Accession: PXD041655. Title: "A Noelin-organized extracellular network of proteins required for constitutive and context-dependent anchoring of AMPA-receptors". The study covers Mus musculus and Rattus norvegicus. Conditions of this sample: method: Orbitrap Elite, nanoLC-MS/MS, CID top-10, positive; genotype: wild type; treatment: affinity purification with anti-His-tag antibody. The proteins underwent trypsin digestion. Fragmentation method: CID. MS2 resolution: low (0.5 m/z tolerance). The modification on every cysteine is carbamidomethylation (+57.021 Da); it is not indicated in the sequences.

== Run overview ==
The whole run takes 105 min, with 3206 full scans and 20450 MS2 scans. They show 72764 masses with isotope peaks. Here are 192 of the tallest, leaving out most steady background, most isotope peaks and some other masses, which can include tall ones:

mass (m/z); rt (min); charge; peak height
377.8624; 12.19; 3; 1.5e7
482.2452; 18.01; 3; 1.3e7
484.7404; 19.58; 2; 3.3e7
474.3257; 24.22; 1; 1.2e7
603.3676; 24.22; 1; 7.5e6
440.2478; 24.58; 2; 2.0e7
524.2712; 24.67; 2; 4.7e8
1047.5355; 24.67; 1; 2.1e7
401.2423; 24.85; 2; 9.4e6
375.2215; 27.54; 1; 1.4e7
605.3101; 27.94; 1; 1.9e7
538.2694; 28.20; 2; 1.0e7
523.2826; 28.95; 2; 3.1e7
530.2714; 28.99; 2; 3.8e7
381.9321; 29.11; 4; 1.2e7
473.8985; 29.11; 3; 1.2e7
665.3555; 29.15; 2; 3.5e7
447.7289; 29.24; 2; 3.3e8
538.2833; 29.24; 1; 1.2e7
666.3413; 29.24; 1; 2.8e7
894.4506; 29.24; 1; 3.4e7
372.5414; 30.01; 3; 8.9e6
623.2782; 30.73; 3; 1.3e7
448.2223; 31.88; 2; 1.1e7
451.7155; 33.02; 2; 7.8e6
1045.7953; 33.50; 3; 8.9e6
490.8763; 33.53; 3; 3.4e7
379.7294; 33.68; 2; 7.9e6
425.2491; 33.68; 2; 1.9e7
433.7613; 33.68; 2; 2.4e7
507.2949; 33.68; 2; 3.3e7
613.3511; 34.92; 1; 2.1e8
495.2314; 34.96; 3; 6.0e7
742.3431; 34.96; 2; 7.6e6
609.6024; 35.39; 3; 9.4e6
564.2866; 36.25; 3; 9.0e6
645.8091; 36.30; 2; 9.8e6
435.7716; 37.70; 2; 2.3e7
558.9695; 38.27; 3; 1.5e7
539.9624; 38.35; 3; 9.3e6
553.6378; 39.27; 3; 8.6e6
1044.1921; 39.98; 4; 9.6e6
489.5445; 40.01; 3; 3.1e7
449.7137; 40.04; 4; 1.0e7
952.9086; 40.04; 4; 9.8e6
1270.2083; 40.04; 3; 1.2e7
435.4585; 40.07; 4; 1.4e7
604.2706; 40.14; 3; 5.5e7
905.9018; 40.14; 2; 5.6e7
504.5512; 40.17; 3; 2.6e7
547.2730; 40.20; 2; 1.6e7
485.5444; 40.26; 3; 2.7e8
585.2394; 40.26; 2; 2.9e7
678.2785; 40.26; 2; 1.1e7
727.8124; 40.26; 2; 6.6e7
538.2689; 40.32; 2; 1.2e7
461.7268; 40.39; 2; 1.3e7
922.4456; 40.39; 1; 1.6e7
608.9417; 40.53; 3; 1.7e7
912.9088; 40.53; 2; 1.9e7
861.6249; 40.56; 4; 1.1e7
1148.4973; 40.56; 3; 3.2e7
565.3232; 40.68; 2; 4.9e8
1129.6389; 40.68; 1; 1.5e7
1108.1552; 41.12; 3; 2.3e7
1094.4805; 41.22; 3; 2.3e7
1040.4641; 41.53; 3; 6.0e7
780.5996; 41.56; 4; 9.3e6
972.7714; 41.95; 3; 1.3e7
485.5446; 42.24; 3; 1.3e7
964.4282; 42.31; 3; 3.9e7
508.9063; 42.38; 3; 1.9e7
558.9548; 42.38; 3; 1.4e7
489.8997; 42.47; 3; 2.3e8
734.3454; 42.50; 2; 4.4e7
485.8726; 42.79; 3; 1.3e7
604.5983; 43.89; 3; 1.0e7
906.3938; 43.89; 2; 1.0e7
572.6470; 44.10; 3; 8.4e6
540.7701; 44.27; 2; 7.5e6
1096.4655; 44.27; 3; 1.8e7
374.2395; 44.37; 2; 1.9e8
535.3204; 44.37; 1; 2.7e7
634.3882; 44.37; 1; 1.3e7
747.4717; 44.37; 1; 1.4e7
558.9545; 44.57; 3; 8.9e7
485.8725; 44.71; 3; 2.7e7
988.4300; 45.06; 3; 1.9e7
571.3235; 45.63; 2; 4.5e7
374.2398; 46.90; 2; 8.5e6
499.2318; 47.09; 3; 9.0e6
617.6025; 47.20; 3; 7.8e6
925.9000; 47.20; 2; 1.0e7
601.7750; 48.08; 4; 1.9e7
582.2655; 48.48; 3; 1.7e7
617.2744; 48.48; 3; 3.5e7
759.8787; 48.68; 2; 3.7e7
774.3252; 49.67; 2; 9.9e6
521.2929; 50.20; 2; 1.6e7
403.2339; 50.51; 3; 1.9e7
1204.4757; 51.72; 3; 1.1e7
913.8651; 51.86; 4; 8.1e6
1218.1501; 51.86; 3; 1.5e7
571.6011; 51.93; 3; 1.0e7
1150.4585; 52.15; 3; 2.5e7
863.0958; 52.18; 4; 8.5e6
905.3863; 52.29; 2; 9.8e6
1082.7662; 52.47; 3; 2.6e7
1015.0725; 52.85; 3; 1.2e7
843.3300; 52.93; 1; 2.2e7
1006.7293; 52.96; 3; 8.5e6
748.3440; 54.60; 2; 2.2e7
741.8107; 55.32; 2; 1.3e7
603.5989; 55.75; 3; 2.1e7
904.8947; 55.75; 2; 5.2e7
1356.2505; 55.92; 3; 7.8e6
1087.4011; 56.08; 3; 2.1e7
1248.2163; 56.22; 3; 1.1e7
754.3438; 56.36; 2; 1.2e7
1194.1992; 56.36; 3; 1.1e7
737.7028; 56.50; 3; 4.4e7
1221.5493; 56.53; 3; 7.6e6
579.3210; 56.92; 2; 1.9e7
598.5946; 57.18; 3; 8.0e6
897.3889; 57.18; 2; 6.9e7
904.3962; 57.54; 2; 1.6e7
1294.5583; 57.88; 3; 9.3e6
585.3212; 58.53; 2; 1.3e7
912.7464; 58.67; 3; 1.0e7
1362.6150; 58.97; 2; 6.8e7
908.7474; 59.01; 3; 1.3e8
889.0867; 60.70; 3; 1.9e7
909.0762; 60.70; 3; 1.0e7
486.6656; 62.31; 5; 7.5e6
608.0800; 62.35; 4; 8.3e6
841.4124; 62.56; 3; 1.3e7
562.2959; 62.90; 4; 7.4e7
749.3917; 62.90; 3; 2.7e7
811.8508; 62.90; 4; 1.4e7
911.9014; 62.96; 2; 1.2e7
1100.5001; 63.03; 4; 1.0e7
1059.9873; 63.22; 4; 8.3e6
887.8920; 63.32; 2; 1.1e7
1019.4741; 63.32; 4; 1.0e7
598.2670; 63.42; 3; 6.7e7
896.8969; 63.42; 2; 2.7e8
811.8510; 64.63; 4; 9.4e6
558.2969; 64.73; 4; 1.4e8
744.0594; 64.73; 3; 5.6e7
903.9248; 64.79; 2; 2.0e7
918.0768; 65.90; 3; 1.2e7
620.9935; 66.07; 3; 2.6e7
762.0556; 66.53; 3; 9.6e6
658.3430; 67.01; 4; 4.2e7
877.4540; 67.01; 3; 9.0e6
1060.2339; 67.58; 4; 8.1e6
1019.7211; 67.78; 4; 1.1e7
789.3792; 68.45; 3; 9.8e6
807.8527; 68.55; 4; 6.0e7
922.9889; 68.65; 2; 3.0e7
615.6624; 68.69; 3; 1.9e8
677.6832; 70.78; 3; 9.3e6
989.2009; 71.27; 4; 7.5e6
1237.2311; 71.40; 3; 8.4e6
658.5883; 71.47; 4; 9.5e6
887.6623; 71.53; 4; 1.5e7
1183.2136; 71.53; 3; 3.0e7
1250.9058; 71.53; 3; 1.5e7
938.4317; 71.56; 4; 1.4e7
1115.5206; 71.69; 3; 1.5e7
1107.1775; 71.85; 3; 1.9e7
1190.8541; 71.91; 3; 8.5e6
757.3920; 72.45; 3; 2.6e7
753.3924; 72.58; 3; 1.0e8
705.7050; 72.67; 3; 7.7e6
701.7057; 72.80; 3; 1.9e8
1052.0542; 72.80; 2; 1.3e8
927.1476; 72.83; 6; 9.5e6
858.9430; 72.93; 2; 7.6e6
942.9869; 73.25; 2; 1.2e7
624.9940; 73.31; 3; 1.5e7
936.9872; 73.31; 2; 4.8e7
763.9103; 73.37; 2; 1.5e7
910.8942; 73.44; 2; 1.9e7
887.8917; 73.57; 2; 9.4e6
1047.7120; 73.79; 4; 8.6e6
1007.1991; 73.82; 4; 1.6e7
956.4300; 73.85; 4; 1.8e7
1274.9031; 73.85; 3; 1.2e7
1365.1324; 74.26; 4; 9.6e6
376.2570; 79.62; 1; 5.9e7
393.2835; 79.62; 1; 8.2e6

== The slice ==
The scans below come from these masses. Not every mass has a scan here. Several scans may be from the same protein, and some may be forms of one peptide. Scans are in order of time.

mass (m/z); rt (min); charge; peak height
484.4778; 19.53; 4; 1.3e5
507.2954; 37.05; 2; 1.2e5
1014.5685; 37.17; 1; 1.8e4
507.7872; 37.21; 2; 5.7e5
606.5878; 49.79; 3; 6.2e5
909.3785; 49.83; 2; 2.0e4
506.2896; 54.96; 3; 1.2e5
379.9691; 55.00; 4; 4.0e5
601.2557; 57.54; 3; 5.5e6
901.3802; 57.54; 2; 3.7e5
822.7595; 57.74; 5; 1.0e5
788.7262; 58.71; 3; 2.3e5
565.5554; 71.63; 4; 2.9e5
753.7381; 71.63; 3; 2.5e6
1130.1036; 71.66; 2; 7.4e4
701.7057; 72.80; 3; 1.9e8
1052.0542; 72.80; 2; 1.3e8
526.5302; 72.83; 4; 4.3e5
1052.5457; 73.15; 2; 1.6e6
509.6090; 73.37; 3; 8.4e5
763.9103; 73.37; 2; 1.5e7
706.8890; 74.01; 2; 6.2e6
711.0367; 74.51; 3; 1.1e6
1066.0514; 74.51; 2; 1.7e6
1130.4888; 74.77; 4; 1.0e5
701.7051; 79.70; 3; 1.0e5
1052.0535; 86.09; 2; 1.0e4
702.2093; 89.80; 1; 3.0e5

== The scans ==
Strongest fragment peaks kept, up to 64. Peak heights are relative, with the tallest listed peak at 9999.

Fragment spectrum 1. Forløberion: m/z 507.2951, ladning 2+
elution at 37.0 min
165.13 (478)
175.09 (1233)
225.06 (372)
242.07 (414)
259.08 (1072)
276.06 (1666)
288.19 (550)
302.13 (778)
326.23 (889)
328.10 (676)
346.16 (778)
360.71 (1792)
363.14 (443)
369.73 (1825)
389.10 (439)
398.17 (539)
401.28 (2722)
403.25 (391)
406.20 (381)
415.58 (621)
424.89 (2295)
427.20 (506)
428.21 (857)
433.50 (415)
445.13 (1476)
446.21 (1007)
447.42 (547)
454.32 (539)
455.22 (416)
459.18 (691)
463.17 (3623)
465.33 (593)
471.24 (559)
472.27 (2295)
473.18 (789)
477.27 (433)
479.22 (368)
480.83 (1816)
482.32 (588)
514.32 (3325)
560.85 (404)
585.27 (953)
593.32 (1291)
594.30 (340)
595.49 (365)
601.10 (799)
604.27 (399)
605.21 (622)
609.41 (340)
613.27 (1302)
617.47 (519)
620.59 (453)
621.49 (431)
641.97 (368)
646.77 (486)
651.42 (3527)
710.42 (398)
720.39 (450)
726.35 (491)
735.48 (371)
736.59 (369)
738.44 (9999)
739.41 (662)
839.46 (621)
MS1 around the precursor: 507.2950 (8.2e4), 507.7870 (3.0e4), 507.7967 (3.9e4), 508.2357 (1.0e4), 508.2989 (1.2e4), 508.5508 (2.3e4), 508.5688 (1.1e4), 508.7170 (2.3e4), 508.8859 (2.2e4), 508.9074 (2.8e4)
Assignment: FQSHIIIR
Match confidence: 99%
Other candidates: none
Protein: Noelin (Olfm1, O88998)
Peak annotations: y6 (738.44) | y5 (651.42) | y4 (514.32) | y3 (401.28) | y7-H2O++ (424.89) | y6++ (369.73) | y6-H2O++ (360.71) | b2 (276.06) | b5 (613.27) | y1 (175.09) | b2-NH3 (259.08) | a5 (585.27) | y5++ (326.23) | b3-NH3 (346.16) | y6 13C (739.41) | b7 (839.46) | y2 (288.19) | b6 (726.35) | y6-H2O (720.39) | b3 (363.14)

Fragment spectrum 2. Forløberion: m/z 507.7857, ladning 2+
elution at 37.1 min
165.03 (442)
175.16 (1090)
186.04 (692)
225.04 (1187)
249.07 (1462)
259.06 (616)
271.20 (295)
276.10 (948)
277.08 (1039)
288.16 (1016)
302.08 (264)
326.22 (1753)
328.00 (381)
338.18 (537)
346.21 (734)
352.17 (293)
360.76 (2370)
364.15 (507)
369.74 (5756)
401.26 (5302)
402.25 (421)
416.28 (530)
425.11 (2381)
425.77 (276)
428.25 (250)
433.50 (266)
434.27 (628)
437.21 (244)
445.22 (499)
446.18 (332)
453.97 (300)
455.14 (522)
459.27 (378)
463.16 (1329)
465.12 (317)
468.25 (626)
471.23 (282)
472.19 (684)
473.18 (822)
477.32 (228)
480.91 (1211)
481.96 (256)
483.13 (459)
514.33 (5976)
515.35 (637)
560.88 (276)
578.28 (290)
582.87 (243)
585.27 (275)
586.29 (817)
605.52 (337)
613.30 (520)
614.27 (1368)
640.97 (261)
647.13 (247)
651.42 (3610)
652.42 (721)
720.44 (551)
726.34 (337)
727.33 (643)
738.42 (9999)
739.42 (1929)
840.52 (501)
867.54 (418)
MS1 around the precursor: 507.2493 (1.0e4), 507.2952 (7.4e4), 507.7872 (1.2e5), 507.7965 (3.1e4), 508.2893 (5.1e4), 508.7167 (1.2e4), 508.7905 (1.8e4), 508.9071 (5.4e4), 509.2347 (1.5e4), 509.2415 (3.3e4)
Against scan 1, this peptide measures about 0.98 Da heavier. Recurring here: that scan's y1, y2, y3, y4, y5, y5++, y6 and y6++.
Assignment: FQ(+0.98)SHIIIR
Match confidence: 99%
Other candidates: none
Protein: Noelin (Olfm1, O88998)
Peak annotations: y6 (738.42) | y4 (514.33) | y6++ (369.74) | y3 (401.26) | y5 (651.42) | y6-H2O++ (360.76) | y6 13C (739.42) | y5++ (326.22) | a2 (249.07) | b5 (614.27) | y1 (175.16) | b2 (277.08) | y2 (288.16) | a4 (473.18) | a5 (586.29) | y5 13C (652.42) | b6 (727.33) | y4 13C (515.35) | b2-H2O (259.06) | y6-H2O (720.44) | b3 (364.15) | b7 (840.52) | b4-H2O (483.13) | y3 13C (402.25) | y7 (867.54) | y2-NH3 (271.20)

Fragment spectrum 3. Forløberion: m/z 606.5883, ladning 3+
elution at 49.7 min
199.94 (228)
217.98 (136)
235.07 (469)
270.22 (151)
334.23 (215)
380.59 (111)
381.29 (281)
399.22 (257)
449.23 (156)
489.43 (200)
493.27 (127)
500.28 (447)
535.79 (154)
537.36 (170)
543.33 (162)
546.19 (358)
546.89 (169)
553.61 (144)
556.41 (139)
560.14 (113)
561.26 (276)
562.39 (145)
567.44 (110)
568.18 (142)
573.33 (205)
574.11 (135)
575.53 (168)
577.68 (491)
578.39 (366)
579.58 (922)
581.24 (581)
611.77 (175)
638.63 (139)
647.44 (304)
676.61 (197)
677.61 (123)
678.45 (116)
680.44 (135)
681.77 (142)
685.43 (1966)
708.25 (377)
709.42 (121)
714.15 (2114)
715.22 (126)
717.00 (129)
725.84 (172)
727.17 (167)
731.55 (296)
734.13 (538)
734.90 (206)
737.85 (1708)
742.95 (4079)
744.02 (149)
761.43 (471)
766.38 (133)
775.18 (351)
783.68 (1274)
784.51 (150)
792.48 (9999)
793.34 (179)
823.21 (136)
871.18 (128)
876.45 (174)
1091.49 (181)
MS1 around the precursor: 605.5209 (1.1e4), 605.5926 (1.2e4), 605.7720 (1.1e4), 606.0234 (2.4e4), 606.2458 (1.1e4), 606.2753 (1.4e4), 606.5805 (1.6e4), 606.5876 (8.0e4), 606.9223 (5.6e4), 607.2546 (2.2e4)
Assignment: SM(+15.99)VDFMNTDNFTSHR
Match confidence: 99%
Other candidates: none
Protein: Noelin (Olfm1, O88998)
Peak annotations: y13++ (792.48) | y12++ (742.95) | y11++ (685.43) | y13-H2O++ or y13-NH3++ (783.68) | y6 (761.43) | b2 (235.07) | y4 (500.28) | y9++ (546.19) | y5 (647.44) | y3 (399.22) | b3 (334.23)

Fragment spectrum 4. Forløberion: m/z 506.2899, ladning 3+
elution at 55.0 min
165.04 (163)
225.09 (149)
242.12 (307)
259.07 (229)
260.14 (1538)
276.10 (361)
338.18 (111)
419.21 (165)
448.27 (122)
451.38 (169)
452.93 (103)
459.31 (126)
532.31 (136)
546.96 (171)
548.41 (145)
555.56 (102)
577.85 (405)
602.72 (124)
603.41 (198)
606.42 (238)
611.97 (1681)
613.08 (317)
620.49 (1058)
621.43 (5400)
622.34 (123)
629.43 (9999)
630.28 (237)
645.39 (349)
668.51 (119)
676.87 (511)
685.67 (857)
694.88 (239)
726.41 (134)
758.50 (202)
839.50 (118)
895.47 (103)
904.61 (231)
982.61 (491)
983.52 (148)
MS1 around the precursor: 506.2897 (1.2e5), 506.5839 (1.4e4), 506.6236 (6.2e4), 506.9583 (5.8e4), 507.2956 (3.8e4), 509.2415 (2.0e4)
Compared with scan 1, this peptide measures about 503.27 Da heavier. Shared peaks include scan 1's b2. Shifted by that mass, divided by the ion's charge: that scan's y3 to 904.61 (y7 here), y5++ to 577.85 (y9++ here), y6++ to 621.43 (y10++ here).
Assignment: FQSHIIIRFDLK
Match confidence: 99%
Other candidates: none
Protein: Noelin (Olfm1, O88998)
Peak annotations: b10++ (629.43) | y10++ (621.43) | y2 (260.14) | b10-H2O++ (620.49) | y11++ or b11++ (685.67) | y9++ (577.85) | b2 (276.10) | y2-H2O (242.12) | y7 (904.61) | b2-NH3 (259.07)

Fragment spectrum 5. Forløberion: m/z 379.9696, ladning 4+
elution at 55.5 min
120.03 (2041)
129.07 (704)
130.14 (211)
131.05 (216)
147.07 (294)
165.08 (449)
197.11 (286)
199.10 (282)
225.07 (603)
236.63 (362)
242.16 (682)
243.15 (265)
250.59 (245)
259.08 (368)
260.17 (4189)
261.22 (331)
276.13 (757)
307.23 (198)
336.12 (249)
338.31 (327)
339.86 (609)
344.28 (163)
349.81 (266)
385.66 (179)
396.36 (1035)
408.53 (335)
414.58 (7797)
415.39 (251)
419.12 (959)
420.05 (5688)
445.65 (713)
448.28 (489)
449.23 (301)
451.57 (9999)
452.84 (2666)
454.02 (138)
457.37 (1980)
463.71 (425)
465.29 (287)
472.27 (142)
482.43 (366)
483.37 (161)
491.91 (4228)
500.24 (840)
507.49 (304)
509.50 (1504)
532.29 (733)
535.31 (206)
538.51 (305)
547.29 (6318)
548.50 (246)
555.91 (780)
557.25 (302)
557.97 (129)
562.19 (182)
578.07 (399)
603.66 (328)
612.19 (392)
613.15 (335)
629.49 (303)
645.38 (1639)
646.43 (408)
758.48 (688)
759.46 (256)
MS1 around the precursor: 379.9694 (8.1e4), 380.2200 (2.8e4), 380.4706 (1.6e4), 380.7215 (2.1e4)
Assignment: FQSHIIIRFDLK
Match confidence: 99%
Other candidates: none
Protein: Noelin (Olfm1, O88998)
Peak annotations: y10+++ (414.58) | b10+++ or b7++ (420.05) | y2 (260.17) | y7++ (452.84) | F immonium (120.03) | y11+++ (457.37) | y8++ (509.50) | y6++ (396.36) | b4 (500.24) | b2 (276.13) | y1 (147.07)

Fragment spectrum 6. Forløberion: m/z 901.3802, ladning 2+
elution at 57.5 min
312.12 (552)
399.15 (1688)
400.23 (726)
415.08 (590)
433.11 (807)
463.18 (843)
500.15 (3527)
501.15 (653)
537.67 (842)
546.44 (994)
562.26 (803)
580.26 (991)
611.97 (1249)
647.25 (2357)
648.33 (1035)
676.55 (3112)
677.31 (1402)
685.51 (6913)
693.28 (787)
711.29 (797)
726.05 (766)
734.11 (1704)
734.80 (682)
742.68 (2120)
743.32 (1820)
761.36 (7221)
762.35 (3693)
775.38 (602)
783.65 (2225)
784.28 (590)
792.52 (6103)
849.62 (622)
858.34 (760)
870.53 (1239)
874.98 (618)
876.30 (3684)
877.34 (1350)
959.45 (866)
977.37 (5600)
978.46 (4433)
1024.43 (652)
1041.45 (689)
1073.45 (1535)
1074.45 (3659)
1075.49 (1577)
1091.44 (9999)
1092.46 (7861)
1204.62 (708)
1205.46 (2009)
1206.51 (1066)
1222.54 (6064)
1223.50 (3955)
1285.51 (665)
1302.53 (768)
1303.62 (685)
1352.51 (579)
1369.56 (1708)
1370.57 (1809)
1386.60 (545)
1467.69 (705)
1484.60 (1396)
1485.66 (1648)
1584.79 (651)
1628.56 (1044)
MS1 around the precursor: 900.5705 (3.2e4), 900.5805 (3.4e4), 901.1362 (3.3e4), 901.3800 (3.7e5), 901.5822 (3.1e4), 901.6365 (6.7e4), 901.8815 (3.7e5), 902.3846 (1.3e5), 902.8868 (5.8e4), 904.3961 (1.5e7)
Against scan 3, the neutral mass is about 16.00 Da lighter. The peaks in common include scan 3's y3, y4, y5, y6, y9++, y11++, y12++ and y13++.
Assignment: SMVDFMNTDNFTSHR
Match confidence: 99%
Other candidates: none
Protein: Noelin (Olfm1, O88998)
Peak annotations: y9 (1091.44) | y9 13C (1092.46) | y6 (761.36) | y11++ (685.51) | y13++ (792.52) | y10 (1222.54) | y8 (977.37) | y8 13C (978.46) | y10 13C (1223.50) | y6 13C (762.35) | y7 (876.30) | y9-NH3 (1074.45) | y4 (500.15) | y5 (647.25) | y12++ (742.68) | y10-NH3 (1205.46) | y6-H2O (743.32) | y11 13C (1370.57) | y11 (1369.56) | y3 (399.15) | y9-NH3 13C (1075.49) | y9-H2O (1073.45) | y12 (1484.60) | y7 13C (877.34) | y10++ (611.97) | y10-NH3 13C (1206.51) | y5 13C (648.33) | y9++ (546.44) | b5 (580.26) | y8-H2O (959.45) | b4 (433.11) | b5-H2O (562.26) | b6 (711.29) | b6-H2O (693.28) | b11 (1302.53) | y7-H2O (858.34) | b9 (1041.45) | b11 13C (1303.62) | b11-NH3 (1285.51) | y4 13C (501.15) | b9-NH3 (1024.43) | b4-H2O (415.08) | y11-NH3 (1352.51) | y2 (312.12) | b12-NH3 (1386.60)

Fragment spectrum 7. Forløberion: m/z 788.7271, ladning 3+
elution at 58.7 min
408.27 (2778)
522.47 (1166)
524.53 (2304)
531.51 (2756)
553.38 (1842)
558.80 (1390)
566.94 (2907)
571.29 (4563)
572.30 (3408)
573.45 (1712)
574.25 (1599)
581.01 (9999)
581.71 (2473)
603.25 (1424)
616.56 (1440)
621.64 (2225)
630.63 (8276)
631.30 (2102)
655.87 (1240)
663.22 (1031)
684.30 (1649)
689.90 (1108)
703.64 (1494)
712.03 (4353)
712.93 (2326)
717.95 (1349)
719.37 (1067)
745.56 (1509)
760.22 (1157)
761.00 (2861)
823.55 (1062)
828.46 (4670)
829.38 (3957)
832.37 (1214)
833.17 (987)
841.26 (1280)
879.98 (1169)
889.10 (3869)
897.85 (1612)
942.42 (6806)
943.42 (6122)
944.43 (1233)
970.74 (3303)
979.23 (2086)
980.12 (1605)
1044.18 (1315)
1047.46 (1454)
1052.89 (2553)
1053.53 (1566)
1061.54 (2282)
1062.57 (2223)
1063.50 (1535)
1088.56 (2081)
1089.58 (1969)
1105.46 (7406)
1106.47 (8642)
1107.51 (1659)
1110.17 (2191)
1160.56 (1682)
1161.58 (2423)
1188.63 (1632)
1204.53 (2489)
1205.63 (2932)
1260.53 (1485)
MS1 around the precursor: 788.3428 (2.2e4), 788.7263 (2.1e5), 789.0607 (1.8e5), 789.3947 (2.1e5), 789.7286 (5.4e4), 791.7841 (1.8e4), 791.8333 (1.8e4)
Assignment: LPHPWSGTGQVVYNGSIYFNK
Match confidence: 99%
Other candidates: none
Protein: Noelin (Olfm1, O88998)
Peak annotations: b11++ (581.01) | b12++ (630.63) | y9 (1105.46) | y8 (942.42) | y7 (828.46) | y4 (571.29) | b13++ (712.03) | y3 (408.27) | b10++ (531.51) | y10 (1204.53) | b10 (1061.54) | b5 (631.30) | b18++ (979.23) | b11 (1160.56) | y5 (684.30) | b16++ (841.26)

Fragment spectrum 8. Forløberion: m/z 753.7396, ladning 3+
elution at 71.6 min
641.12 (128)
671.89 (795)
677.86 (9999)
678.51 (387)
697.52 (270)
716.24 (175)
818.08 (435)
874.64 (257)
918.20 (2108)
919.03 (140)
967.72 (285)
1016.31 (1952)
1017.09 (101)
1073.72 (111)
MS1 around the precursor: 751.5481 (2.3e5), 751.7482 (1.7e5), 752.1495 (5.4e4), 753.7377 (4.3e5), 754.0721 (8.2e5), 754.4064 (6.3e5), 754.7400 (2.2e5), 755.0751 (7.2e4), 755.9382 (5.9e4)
Assignment: LDPVSLQILQTWNTSYPKR
Match confidence: 90%
Other candidates: none
Protein: Noelin (Olfm1, O88998)
Peak annotations: y17+++ (677.86) | y15++ (918.20) | y17++ (1016.31) | y13++ (818.08) | y16++ (967.72) | y11++ (697.52) | y14++ (874.64)

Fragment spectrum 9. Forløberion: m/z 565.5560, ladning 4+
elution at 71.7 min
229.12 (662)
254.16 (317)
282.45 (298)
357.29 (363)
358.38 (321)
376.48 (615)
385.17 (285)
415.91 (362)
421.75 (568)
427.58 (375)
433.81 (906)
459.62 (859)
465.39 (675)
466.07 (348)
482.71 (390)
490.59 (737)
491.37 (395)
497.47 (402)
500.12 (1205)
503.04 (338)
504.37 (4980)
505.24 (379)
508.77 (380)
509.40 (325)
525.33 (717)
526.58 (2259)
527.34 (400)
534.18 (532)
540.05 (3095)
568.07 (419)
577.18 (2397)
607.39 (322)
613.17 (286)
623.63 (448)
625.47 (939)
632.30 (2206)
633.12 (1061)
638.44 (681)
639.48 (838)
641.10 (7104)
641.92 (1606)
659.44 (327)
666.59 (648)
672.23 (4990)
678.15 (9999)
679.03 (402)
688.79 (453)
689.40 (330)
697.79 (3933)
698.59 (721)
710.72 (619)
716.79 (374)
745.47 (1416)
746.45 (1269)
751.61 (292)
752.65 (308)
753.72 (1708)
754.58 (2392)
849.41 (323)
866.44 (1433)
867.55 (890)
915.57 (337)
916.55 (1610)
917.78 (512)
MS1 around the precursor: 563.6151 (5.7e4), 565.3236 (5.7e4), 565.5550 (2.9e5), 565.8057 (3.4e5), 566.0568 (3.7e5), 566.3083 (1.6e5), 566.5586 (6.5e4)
Assignment: LDPVSLQILQTWNTSYPKR
Match confidence: 99%
Other candidates: none
Protein: Noelin (Olfm1, O88998)
Peak annotations: y17+++ (678.15) | y10++ (641.10) | y11++ or b12++ (697.79) | y9++ (577.18) | y8++ (526.58) | b7 or y12++ (753.72) | b8 (866.44) | b6 (625.47) | b8 13C (867.55) | b2 (229.12) | b6-H2O (607.39) | y6 (751.61)

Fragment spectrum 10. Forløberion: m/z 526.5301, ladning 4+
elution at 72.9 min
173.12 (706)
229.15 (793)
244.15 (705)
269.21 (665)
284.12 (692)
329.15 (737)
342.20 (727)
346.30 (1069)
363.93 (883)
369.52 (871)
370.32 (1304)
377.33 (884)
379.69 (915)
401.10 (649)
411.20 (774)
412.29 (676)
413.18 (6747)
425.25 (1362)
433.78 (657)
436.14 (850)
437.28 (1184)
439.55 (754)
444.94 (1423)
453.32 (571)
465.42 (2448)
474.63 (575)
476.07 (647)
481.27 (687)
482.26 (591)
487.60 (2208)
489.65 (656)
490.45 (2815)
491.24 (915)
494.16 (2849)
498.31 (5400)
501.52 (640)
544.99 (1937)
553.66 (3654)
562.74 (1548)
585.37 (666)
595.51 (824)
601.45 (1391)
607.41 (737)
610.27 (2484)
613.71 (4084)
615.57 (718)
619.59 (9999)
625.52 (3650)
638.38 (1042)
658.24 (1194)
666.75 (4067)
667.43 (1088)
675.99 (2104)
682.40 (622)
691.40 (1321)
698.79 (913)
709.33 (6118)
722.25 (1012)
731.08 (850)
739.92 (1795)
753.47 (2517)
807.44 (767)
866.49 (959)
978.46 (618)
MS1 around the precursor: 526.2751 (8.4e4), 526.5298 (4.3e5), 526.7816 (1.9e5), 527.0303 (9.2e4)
Compared with scan 9, the neutral mass is about 156.10 Da lighter. Recurring here: that scan's b2, b6 and b8. Shifted by that mass, divided by the ion's charge: scan 9's y10++ to 562.74 (y9++ here).
Assignment: LDPVSLQILQTWNTSYPK
Match confidence: 99%
Other candidates: none
Protein: Noelin (Olfm1, O88998)
Peak annotations: y10++ (619.59) | y6 (709.33) | b6 (625.52) | b9++ (490.45) | b7 (753.47) | y10-H2O++ (610.27) | y11++ (675.99) | y12++ (739.92) | y9++ (562.74) | b4 (425.25) | y6-H2O (691.40) | b8 (866.49) | b7++ (377.33) | y12-H2O++ (731.08) | b2 (229.15) | b6-H2O (607.41) | y2 (244.15) | b9-H2O++ (481.27) | y8-H2O (978.46)

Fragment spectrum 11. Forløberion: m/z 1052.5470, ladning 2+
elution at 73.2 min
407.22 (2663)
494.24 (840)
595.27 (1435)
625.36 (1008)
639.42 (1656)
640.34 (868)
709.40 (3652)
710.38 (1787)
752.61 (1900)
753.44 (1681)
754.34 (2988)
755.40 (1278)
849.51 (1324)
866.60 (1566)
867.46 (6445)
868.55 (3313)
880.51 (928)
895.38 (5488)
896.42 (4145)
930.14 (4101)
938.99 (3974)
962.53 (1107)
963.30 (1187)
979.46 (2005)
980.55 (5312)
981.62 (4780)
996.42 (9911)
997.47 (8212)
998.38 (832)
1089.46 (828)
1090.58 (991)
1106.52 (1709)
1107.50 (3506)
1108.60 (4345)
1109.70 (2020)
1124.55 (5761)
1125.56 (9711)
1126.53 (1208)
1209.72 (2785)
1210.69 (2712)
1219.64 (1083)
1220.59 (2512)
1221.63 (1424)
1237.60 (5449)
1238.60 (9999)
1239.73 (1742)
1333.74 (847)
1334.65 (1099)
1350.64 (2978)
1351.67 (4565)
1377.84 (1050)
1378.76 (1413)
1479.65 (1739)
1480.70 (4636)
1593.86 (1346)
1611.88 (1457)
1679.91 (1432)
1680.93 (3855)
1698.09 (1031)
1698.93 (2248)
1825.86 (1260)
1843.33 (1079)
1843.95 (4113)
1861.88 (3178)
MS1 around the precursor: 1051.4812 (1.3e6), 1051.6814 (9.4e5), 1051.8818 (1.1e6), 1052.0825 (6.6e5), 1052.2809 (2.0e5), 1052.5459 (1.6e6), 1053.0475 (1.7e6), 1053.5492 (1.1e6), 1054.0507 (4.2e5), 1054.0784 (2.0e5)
Assignment: LDPVSLQ(+0.98)ILQTWNTSYPK
Match confidence: 80%
Other candidates: anything else (prob. 20%)
Protein: Noelin (Olfm1, O88998), if the peptide is right
Peak annotations: y8 (996.42) | b8 (867.46) | y9 (1124.55) | y7 (895.38) | y10 (1237.60) | b9 (980.55) | b10 (1108.60) | y16++ (938.99) | y6 (709.40) | y9-NH3 (1107.50) | b8 13C (868.55) | b7 (754.34) | y11 (1350.64) | b11 (1209.72) | y3 or b4-H2O (407.22) | y10-NH3 (1220.59) | b10 13C (1109.70) | y8-NH3 (979.46) | y6 13C (710.38) | y12 (1479.65) | y9-H2O (1106.52) | y5 (595.27) | y14 (1679.91) | y10-NH3 13C (1221.63) | b12-NH3 (1378.76) | b14-NH3 (1593.86) | b8-H2O (849.51) | b7 13C (755.40) | b9-H2O (962.53) | y10-H2O (1219.64) | b6 (625.36) | b10-H2O (1090.58) | y11-NH3 (1333.74) | y4 or b5-H2O (494.24)

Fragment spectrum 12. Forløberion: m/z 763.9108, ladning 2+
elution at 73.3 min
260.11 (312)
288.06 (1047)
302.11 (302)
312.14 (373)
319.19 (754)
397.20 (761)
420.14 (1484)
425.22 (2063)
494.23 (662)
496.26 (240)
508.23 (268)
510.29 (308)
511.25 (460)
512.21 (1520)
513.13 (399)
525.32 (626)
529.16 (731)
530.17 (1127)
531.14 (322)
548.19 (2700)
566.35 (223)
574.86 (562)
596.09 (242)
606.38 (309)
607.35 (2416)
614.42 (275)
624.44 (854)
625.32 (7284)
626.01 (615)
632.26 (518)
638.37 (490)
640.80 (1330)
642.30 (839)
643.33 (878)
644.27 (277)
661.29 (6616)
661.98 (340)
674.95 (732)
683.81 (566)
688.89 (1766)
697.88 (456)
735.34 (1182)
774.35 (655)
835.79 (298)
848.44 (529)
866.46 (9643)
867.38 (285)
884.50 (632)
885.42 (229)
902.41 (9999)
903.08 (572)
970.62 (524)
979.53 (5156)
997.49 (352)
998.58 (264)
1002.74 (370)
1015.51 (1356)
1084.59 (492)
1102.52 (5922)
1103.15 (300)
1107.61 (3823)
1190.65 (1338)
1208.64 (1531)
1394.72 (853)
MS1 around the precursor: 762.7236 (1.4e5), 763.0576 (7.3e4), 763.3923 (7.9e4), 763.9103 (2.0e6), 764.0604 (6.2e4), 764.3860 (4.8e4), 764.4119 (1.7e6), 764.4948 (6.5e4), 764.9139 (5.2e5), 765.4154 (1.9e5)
Against scan 10, the neutral mass is about 576.28 Da lighter. The peaks in common include scan 10's b4, b6 and b8.
Assignment: LDPVSLQILQTWN
Match confidence: 99%
Other candidates: none
Protein: Noelin (Olfm1, O88998)
Peak annotations: y7 (902.41) | b8 (866.46) | b6 (625.32) | y5 (661.29) | y9 (1102.52) | b9 (979.53) | b10 (1107.61) | y4 (548.19) | b6-H2O (607.35) | b4 (425.22) | b11 (1208.64) | b5 (512.21) | y3 (420.14) | y8 (1015.51) | b11-H2O (1190.65) | b7-H2O (735.34) | y4-H2O (530.17) | y5-H2O (643.33) | b12 (1394.72) | a4 (397.20) | y2 (319.19) | b5-H2O (494.23) | y6 (774.35) | y7-H2O (884.50) | b8-H2O (848.44) | y9-H2O (1084.59) | b5 13C (513.13) | y8-H2O (997.49) | y2-NH3 (302.11) | b8 13C (867.38)

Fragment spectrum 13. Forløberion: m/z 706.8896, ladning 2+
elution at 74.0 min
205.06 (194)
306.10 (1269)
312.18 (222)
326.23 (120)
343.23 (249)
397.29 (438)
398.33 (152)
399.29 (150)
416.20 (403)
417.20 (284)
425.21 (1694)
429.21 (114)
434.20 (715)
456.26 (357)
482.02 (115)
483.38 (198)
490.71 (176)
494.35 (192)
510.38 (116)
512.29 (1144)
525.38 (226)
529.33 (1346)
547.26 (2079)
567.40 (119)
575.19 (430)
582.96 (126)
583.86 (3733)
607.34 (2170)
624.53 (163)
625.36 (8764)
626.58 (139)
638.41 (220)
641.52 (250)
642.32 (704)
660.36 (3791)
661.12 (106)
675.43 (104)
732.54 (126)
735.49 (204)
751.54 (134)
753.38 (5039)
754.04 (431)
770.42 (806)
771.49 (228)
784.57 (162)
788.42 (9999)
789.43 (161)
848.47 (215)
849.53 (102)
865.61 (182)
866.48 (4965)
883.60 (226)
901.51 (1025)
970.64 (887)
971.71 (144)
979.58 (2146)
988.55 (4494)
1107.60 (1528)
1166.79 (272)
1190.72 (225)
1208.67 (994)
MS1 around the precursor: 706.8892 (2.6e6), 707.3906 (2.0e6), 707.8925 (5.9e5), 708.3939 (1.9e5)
Relative to scan 12, the neutral mass is about 114.04 Da lighter. Shared peaks include scan 12's b4, b5, b6, b8, b9, b10 and b11. Moved by the same mass: scan 12's y2 to 205.06 (y1 here), y3 to 306.10 (y2 here), y4 to 434.20 (y3 here), y5 to 547.26 (y4 here), y6 to 660.36 (y5 here).
Assignment: LDPVSLQILQTW
Match confidence: 99%
Other candidates: none
Protein: Noelin (Olfm1, O88998)
Peak annotations: y6 (788.42) | b6 (625.36) | b7 (753.38) | b8 (866.48) | y8 (988.55) | y5 (660.36) | b6-H2O (607.34) | b9 (979.58) | y4 (547.26) | b4 (425.21) | b10 (1107.60) | y4-H2O (529.33) | y2 (306.10) | b5 (512.29) | y7 (901.51) | b11 (1208.67) | y6-H2O (770.42) | y3 (434.20) | y5-H2O (642.32) | a4 (397.29) | y3-H2O (416.20) | y10-H2O (1166.79) | y7-H2O (883.60) | b11-H2O (1190.72) | b8-H2O (848.47) | b7-H2O (735.49) | y1 (205.06) | y6 13C (789.43)

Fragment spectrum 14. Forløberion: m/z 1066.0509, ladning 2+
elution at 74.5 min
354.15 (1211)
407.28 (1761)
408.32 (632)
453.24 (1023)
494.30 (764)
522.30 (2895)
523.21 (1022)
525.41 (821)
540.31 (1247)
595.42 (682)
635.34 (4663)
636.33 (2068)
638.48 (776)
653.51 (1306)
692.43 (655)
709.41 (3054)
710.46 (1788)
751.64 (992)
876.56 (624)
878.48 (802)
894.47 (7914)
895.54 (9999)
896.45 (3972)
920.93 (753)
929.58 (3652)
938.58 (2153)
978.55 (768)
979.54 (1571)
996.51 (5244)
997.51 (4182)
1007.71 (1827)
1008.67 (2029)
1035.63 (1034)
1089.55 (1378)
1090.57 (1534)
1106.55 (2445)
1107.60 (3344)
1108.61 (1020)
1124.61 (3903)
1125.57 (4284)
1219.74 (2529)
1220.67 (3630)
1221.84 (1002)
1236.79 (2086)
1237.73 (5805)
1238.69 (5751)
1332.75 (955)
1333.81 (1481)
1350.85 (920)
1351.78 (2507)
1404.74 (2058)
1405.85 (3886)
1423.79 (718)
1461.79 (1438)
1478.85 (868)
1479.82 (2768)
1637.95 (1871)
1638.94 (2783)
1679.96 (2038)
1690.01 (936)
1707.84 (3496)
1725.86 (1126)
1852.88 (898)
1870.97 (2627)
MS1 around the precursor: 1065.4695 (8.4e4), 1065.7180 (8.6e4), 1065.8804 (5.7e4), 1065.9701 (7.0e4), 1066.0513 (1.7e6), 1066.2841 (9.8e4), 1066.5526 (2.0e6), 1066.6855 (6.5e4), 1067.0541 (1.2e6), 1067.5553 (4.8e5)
Compared with scan 10, this peptide measures about 28.00 Da heavier. The peaks in common include that scan's y6. Moved by the same mass: that scan's b4 to 453.24, b6 to 653.51, b8 to 894.47.
Assignment: (+27.99)-LDPVSLQILQTWNTSYPK
Match confidence: 90%
Other candidates: none
Protein: Noelin (Olfm1, O88998)
Peak annotations: y7 (895.54) | b8 (894.47) | y10 (1237.73) | y8 (996.51) | b6-H2O (635.34) | y8 13C (997.51) | y7 13C (896.45) | y9 (1124.61) | b12-NH3 (1405.85) | y10-NH3 (1220.67) | y9-NH3 (1107.60) | y6 (709.41) | b5-H2O (522.30) | b16-NH3 (1870.97) | b11-NH3 (1219.74) | y9-H2O (1106.55) | b11 (1236.79) | b6-H2O 13C (636.33) | b12-H2O (1404.74) | b14 (1637.95) | b9 (1007.71) | y6 13C (710.46) | y3 (407.28) | y8-NH3 (979.54) | y11-NH3 (1333.81) | y12-NH3 (1461.79) | b6 (653.51) | b5 (540.31) | b3 (354.15) | b4 (453.24) | b5-H2O 13C (523.21) | y9-NH3 13C (1108.61) | y10-NH3 13C (1221.84) | y11-H2O (1332.75) | y11 (1350.85) | y12 (1478.85) | y7-NH3 (878.48) | y8-H2O (978.55) | y4 (494.30) | y5 (595.42) | y6-NH3 (692.43) | y3 13C (408.32) | b8-H2O (876.56)

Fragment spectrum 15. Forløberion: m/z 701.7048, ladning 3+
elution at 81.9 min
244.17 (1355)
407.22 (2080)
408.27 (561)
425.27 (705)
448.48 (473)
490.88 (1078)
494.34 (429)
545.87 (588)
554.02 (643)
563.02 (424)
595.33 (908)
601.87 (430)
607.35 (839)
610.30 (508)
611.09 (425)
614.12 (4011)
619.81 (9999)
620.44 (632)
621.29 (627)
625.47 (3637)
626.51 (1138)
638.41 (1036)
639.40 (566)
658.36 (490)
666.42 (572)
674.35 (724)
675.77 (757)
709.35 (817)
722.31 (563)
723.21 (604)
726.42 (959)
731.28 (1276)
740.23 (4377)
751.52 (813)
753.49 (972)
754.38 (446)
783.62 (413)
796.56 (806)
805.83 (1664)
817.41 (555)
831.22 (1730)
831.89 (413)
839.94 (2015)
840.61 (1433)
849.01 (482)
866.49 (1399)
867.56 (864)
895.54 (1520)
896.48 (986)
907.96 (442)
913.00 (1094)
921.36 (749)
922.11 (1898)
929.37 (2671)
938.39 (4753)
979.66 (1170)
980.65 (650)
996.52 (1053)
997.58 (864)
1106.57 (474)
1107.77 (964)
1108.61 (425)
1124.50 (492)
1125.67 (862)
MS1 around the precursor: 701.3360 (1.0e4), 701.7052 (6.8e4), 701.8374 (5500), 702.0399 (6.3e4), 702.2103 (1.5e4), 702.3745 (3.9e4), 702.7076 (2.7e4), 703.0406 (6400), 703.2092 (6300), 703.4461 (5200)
The same neutral mass as scan 10, in a different charge state, but 9 min later. Shared peaks include that scan's b6, b7, b8, y2, y6, y9++, y10++ and y12++.
Assignment: LDPVSLQILQTWNTSYPK
Match confidence: 99%
Other candidates: none
Protein: Noelin (Olfm1, O88998)
Peak annotations: y10++ (619.81) | y16++ (938.39) | y12++ (740.23) | b6 (625.47) | y3 (407.22) | y14++ or b15-H2O++ (839.94) | y14-H2O++ (831.22) | b14++ (805.83) | y7 (895.54) | b8 (866.49) | y2 (244.17) | b9 (979.66) | b6 13C (626.51) | y8 (996.52) | y7 13C (896.48) | b7 (753.49) | b10 (1107.77) | y5 (595.33) | b8 13C (867.56) | b6-H2O (607.35) | y6 (709.35) | y13++ or b14-H2O++ (796.56) | b4 (425.27) | b9 13C (980.65) | y3 13C (408.27) | y9 (1124.50) | b15++ (849.01) | y9-H2O (1106.57) | y7++ (448.48) | b7 13C (754.38) | b10 13C (1108.61) | y9++ (563.02)

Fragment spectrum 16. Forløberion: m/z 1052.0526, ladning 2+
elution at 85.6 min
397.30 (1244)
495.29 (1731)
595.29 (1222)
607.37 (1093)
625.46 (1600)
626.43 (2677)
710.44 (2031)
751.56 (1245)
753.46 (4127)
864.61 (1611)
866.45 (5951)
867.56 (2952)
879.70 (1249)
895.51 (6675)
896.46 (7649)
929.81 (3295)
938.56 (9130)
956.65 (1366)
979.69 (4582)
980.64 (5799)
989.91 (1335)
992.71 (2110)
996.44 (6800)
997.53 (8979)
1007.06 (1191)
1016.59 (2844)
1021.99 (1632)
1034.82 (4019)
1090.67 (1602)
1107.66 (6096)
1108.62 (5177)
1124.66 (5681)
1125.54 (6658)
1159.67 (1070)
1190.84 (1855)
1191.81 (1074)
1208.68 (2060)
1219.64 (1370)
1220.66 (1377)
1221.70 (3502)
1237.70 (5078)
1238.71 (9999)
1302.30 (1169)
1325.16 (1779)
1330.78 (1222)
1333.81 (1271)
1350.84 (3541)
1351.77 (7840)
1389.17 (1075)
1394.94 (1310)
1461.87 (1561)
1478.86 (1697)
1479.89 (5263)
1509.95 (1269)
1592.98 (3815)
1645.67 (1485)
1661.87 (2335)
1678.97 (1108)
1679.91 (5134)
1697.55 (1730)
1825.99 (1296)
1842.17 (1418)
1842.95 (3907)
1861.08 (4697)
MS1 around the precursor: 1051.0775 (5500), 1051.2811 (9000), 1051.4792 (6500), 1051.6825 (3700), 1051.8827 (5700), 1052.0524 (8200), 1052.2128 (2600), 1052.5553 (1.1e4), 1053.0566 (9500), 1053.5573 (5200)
The same neutral mass as scan 10, in a different charge state, but 13 min later. Shared peaks include that scan's b6, b7 and b8.
Assignment: LDPVSLQILQTWNTSYPK
Match confidence: 99%
Other candidates: none
Protein: Noelin (Olfm1, O88998)
Peak annotations: y8 (996.44) | y7 (895.51) | b10 (1107.66) | b8 (866.45) | y9 (1124.66) | b10 13C (1108.62) | y10 (1237.70) | b9 (979.69) | b7 (753.46) | y11 (1350.84) | b8 13C (867.56) | y14-NH3 (1661.87) | b11 (1208.68) | b11-H2O (1190.84) | y12 (1478.86) | b10-NH3 (1090.67) | b6 (625.46) | y12-NH3 (1461.87) | y10-NH3 (1220.66) | y10-H2O (1219.64) | b12 (1394.94) | y11-NH3 (1333.81) | a4 (397.30) | y5 (595.29) | y14 (1678.97) | b6-H2O (607.37)

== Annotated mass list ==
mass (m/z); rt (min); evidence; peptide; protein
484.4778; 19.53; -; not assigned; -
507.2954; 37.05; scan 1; FQSHIIIR; Olfm1
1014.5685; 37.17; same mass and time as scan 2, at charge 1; FQ(+0.98)SHIIIR; Olfm1
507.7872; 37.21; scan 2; FQ(+0.98)SHIIIR; Olfm1
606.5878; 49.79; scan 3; SM(+15.99)VDFMNTDNFTSHR; Olfm1
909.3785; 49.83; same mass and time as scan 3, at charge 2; SM(+15.99)VDFMNTDNFTSHR; Olfm1
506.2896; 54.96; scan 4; FQSHIIIRFDLK; Olfm1
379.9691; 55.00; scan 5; FQSHIIIRFDLK; Olfm1
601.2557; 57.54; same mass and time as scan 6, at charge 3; SMVDFMNTDNFTSHR; Olfm1
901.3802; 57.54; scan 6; SMVDFMNTDNFTSHR; Olfm1
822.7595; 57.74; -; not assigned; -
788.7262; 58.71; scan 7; LPHPWSGTGQVVYNGSIYFNK; Olfm1
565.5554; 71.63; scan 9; LDPVSLQILQTWNTSYPKR; Olfm1
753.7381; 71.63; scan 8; LDPVSLQILQTWNTSYPKR; Olfm1
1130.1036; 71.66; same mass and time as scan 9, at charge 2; LDPVSLQILQTWNTSYPKR; Olfm1
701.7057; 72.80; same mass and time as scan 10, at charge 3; LDPVSLQILQTWNTSYPK; Olfm1
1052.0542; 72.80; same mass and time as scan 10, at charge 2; LDPVSLQILQTWNTSYPK; Olfm1
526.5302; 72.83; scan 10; LDPVSLQILQTWNTSYPK; Olfm1
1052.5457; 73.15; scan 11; LDPVSLQ(+0.98)ILQTWNTSYPK (uncertain); Olfm1, if the peptide is right
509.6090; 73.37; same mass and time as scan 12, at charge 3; LDPVSLQILQTWN; Olfm1
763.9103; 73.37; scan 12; LDPVSLQILQTWN; Olfm1
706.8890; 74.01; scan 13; LDPVSLQILQTW; Olfm1
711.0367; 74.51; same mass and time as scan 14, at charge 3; (+27.99)-LDPVSLQILQTWNTSYPK; Olfm1
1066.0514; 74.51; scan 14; (+27.99)-LDPVSLQILQTWNTSYPK; Olfm1
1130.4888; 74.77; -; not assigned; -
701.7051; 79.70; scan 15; LDPVSLQILQTWNTSYPK; Olfm1
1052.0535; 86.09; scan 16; LDPVSLQILQTWNTSYPK; Olfm1
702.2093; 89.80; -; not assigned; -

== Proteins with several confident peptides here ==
- Scans 1, 2, 3, 4, 5, 6, 7, 8, 9, 10, 12, 13, 14, 15 and 16: 8 peptides of Noelin (Olfm1, O88998). These scans cover residues 279-326 and 382-400 of its 485 residues. Scan 11 may belong here too.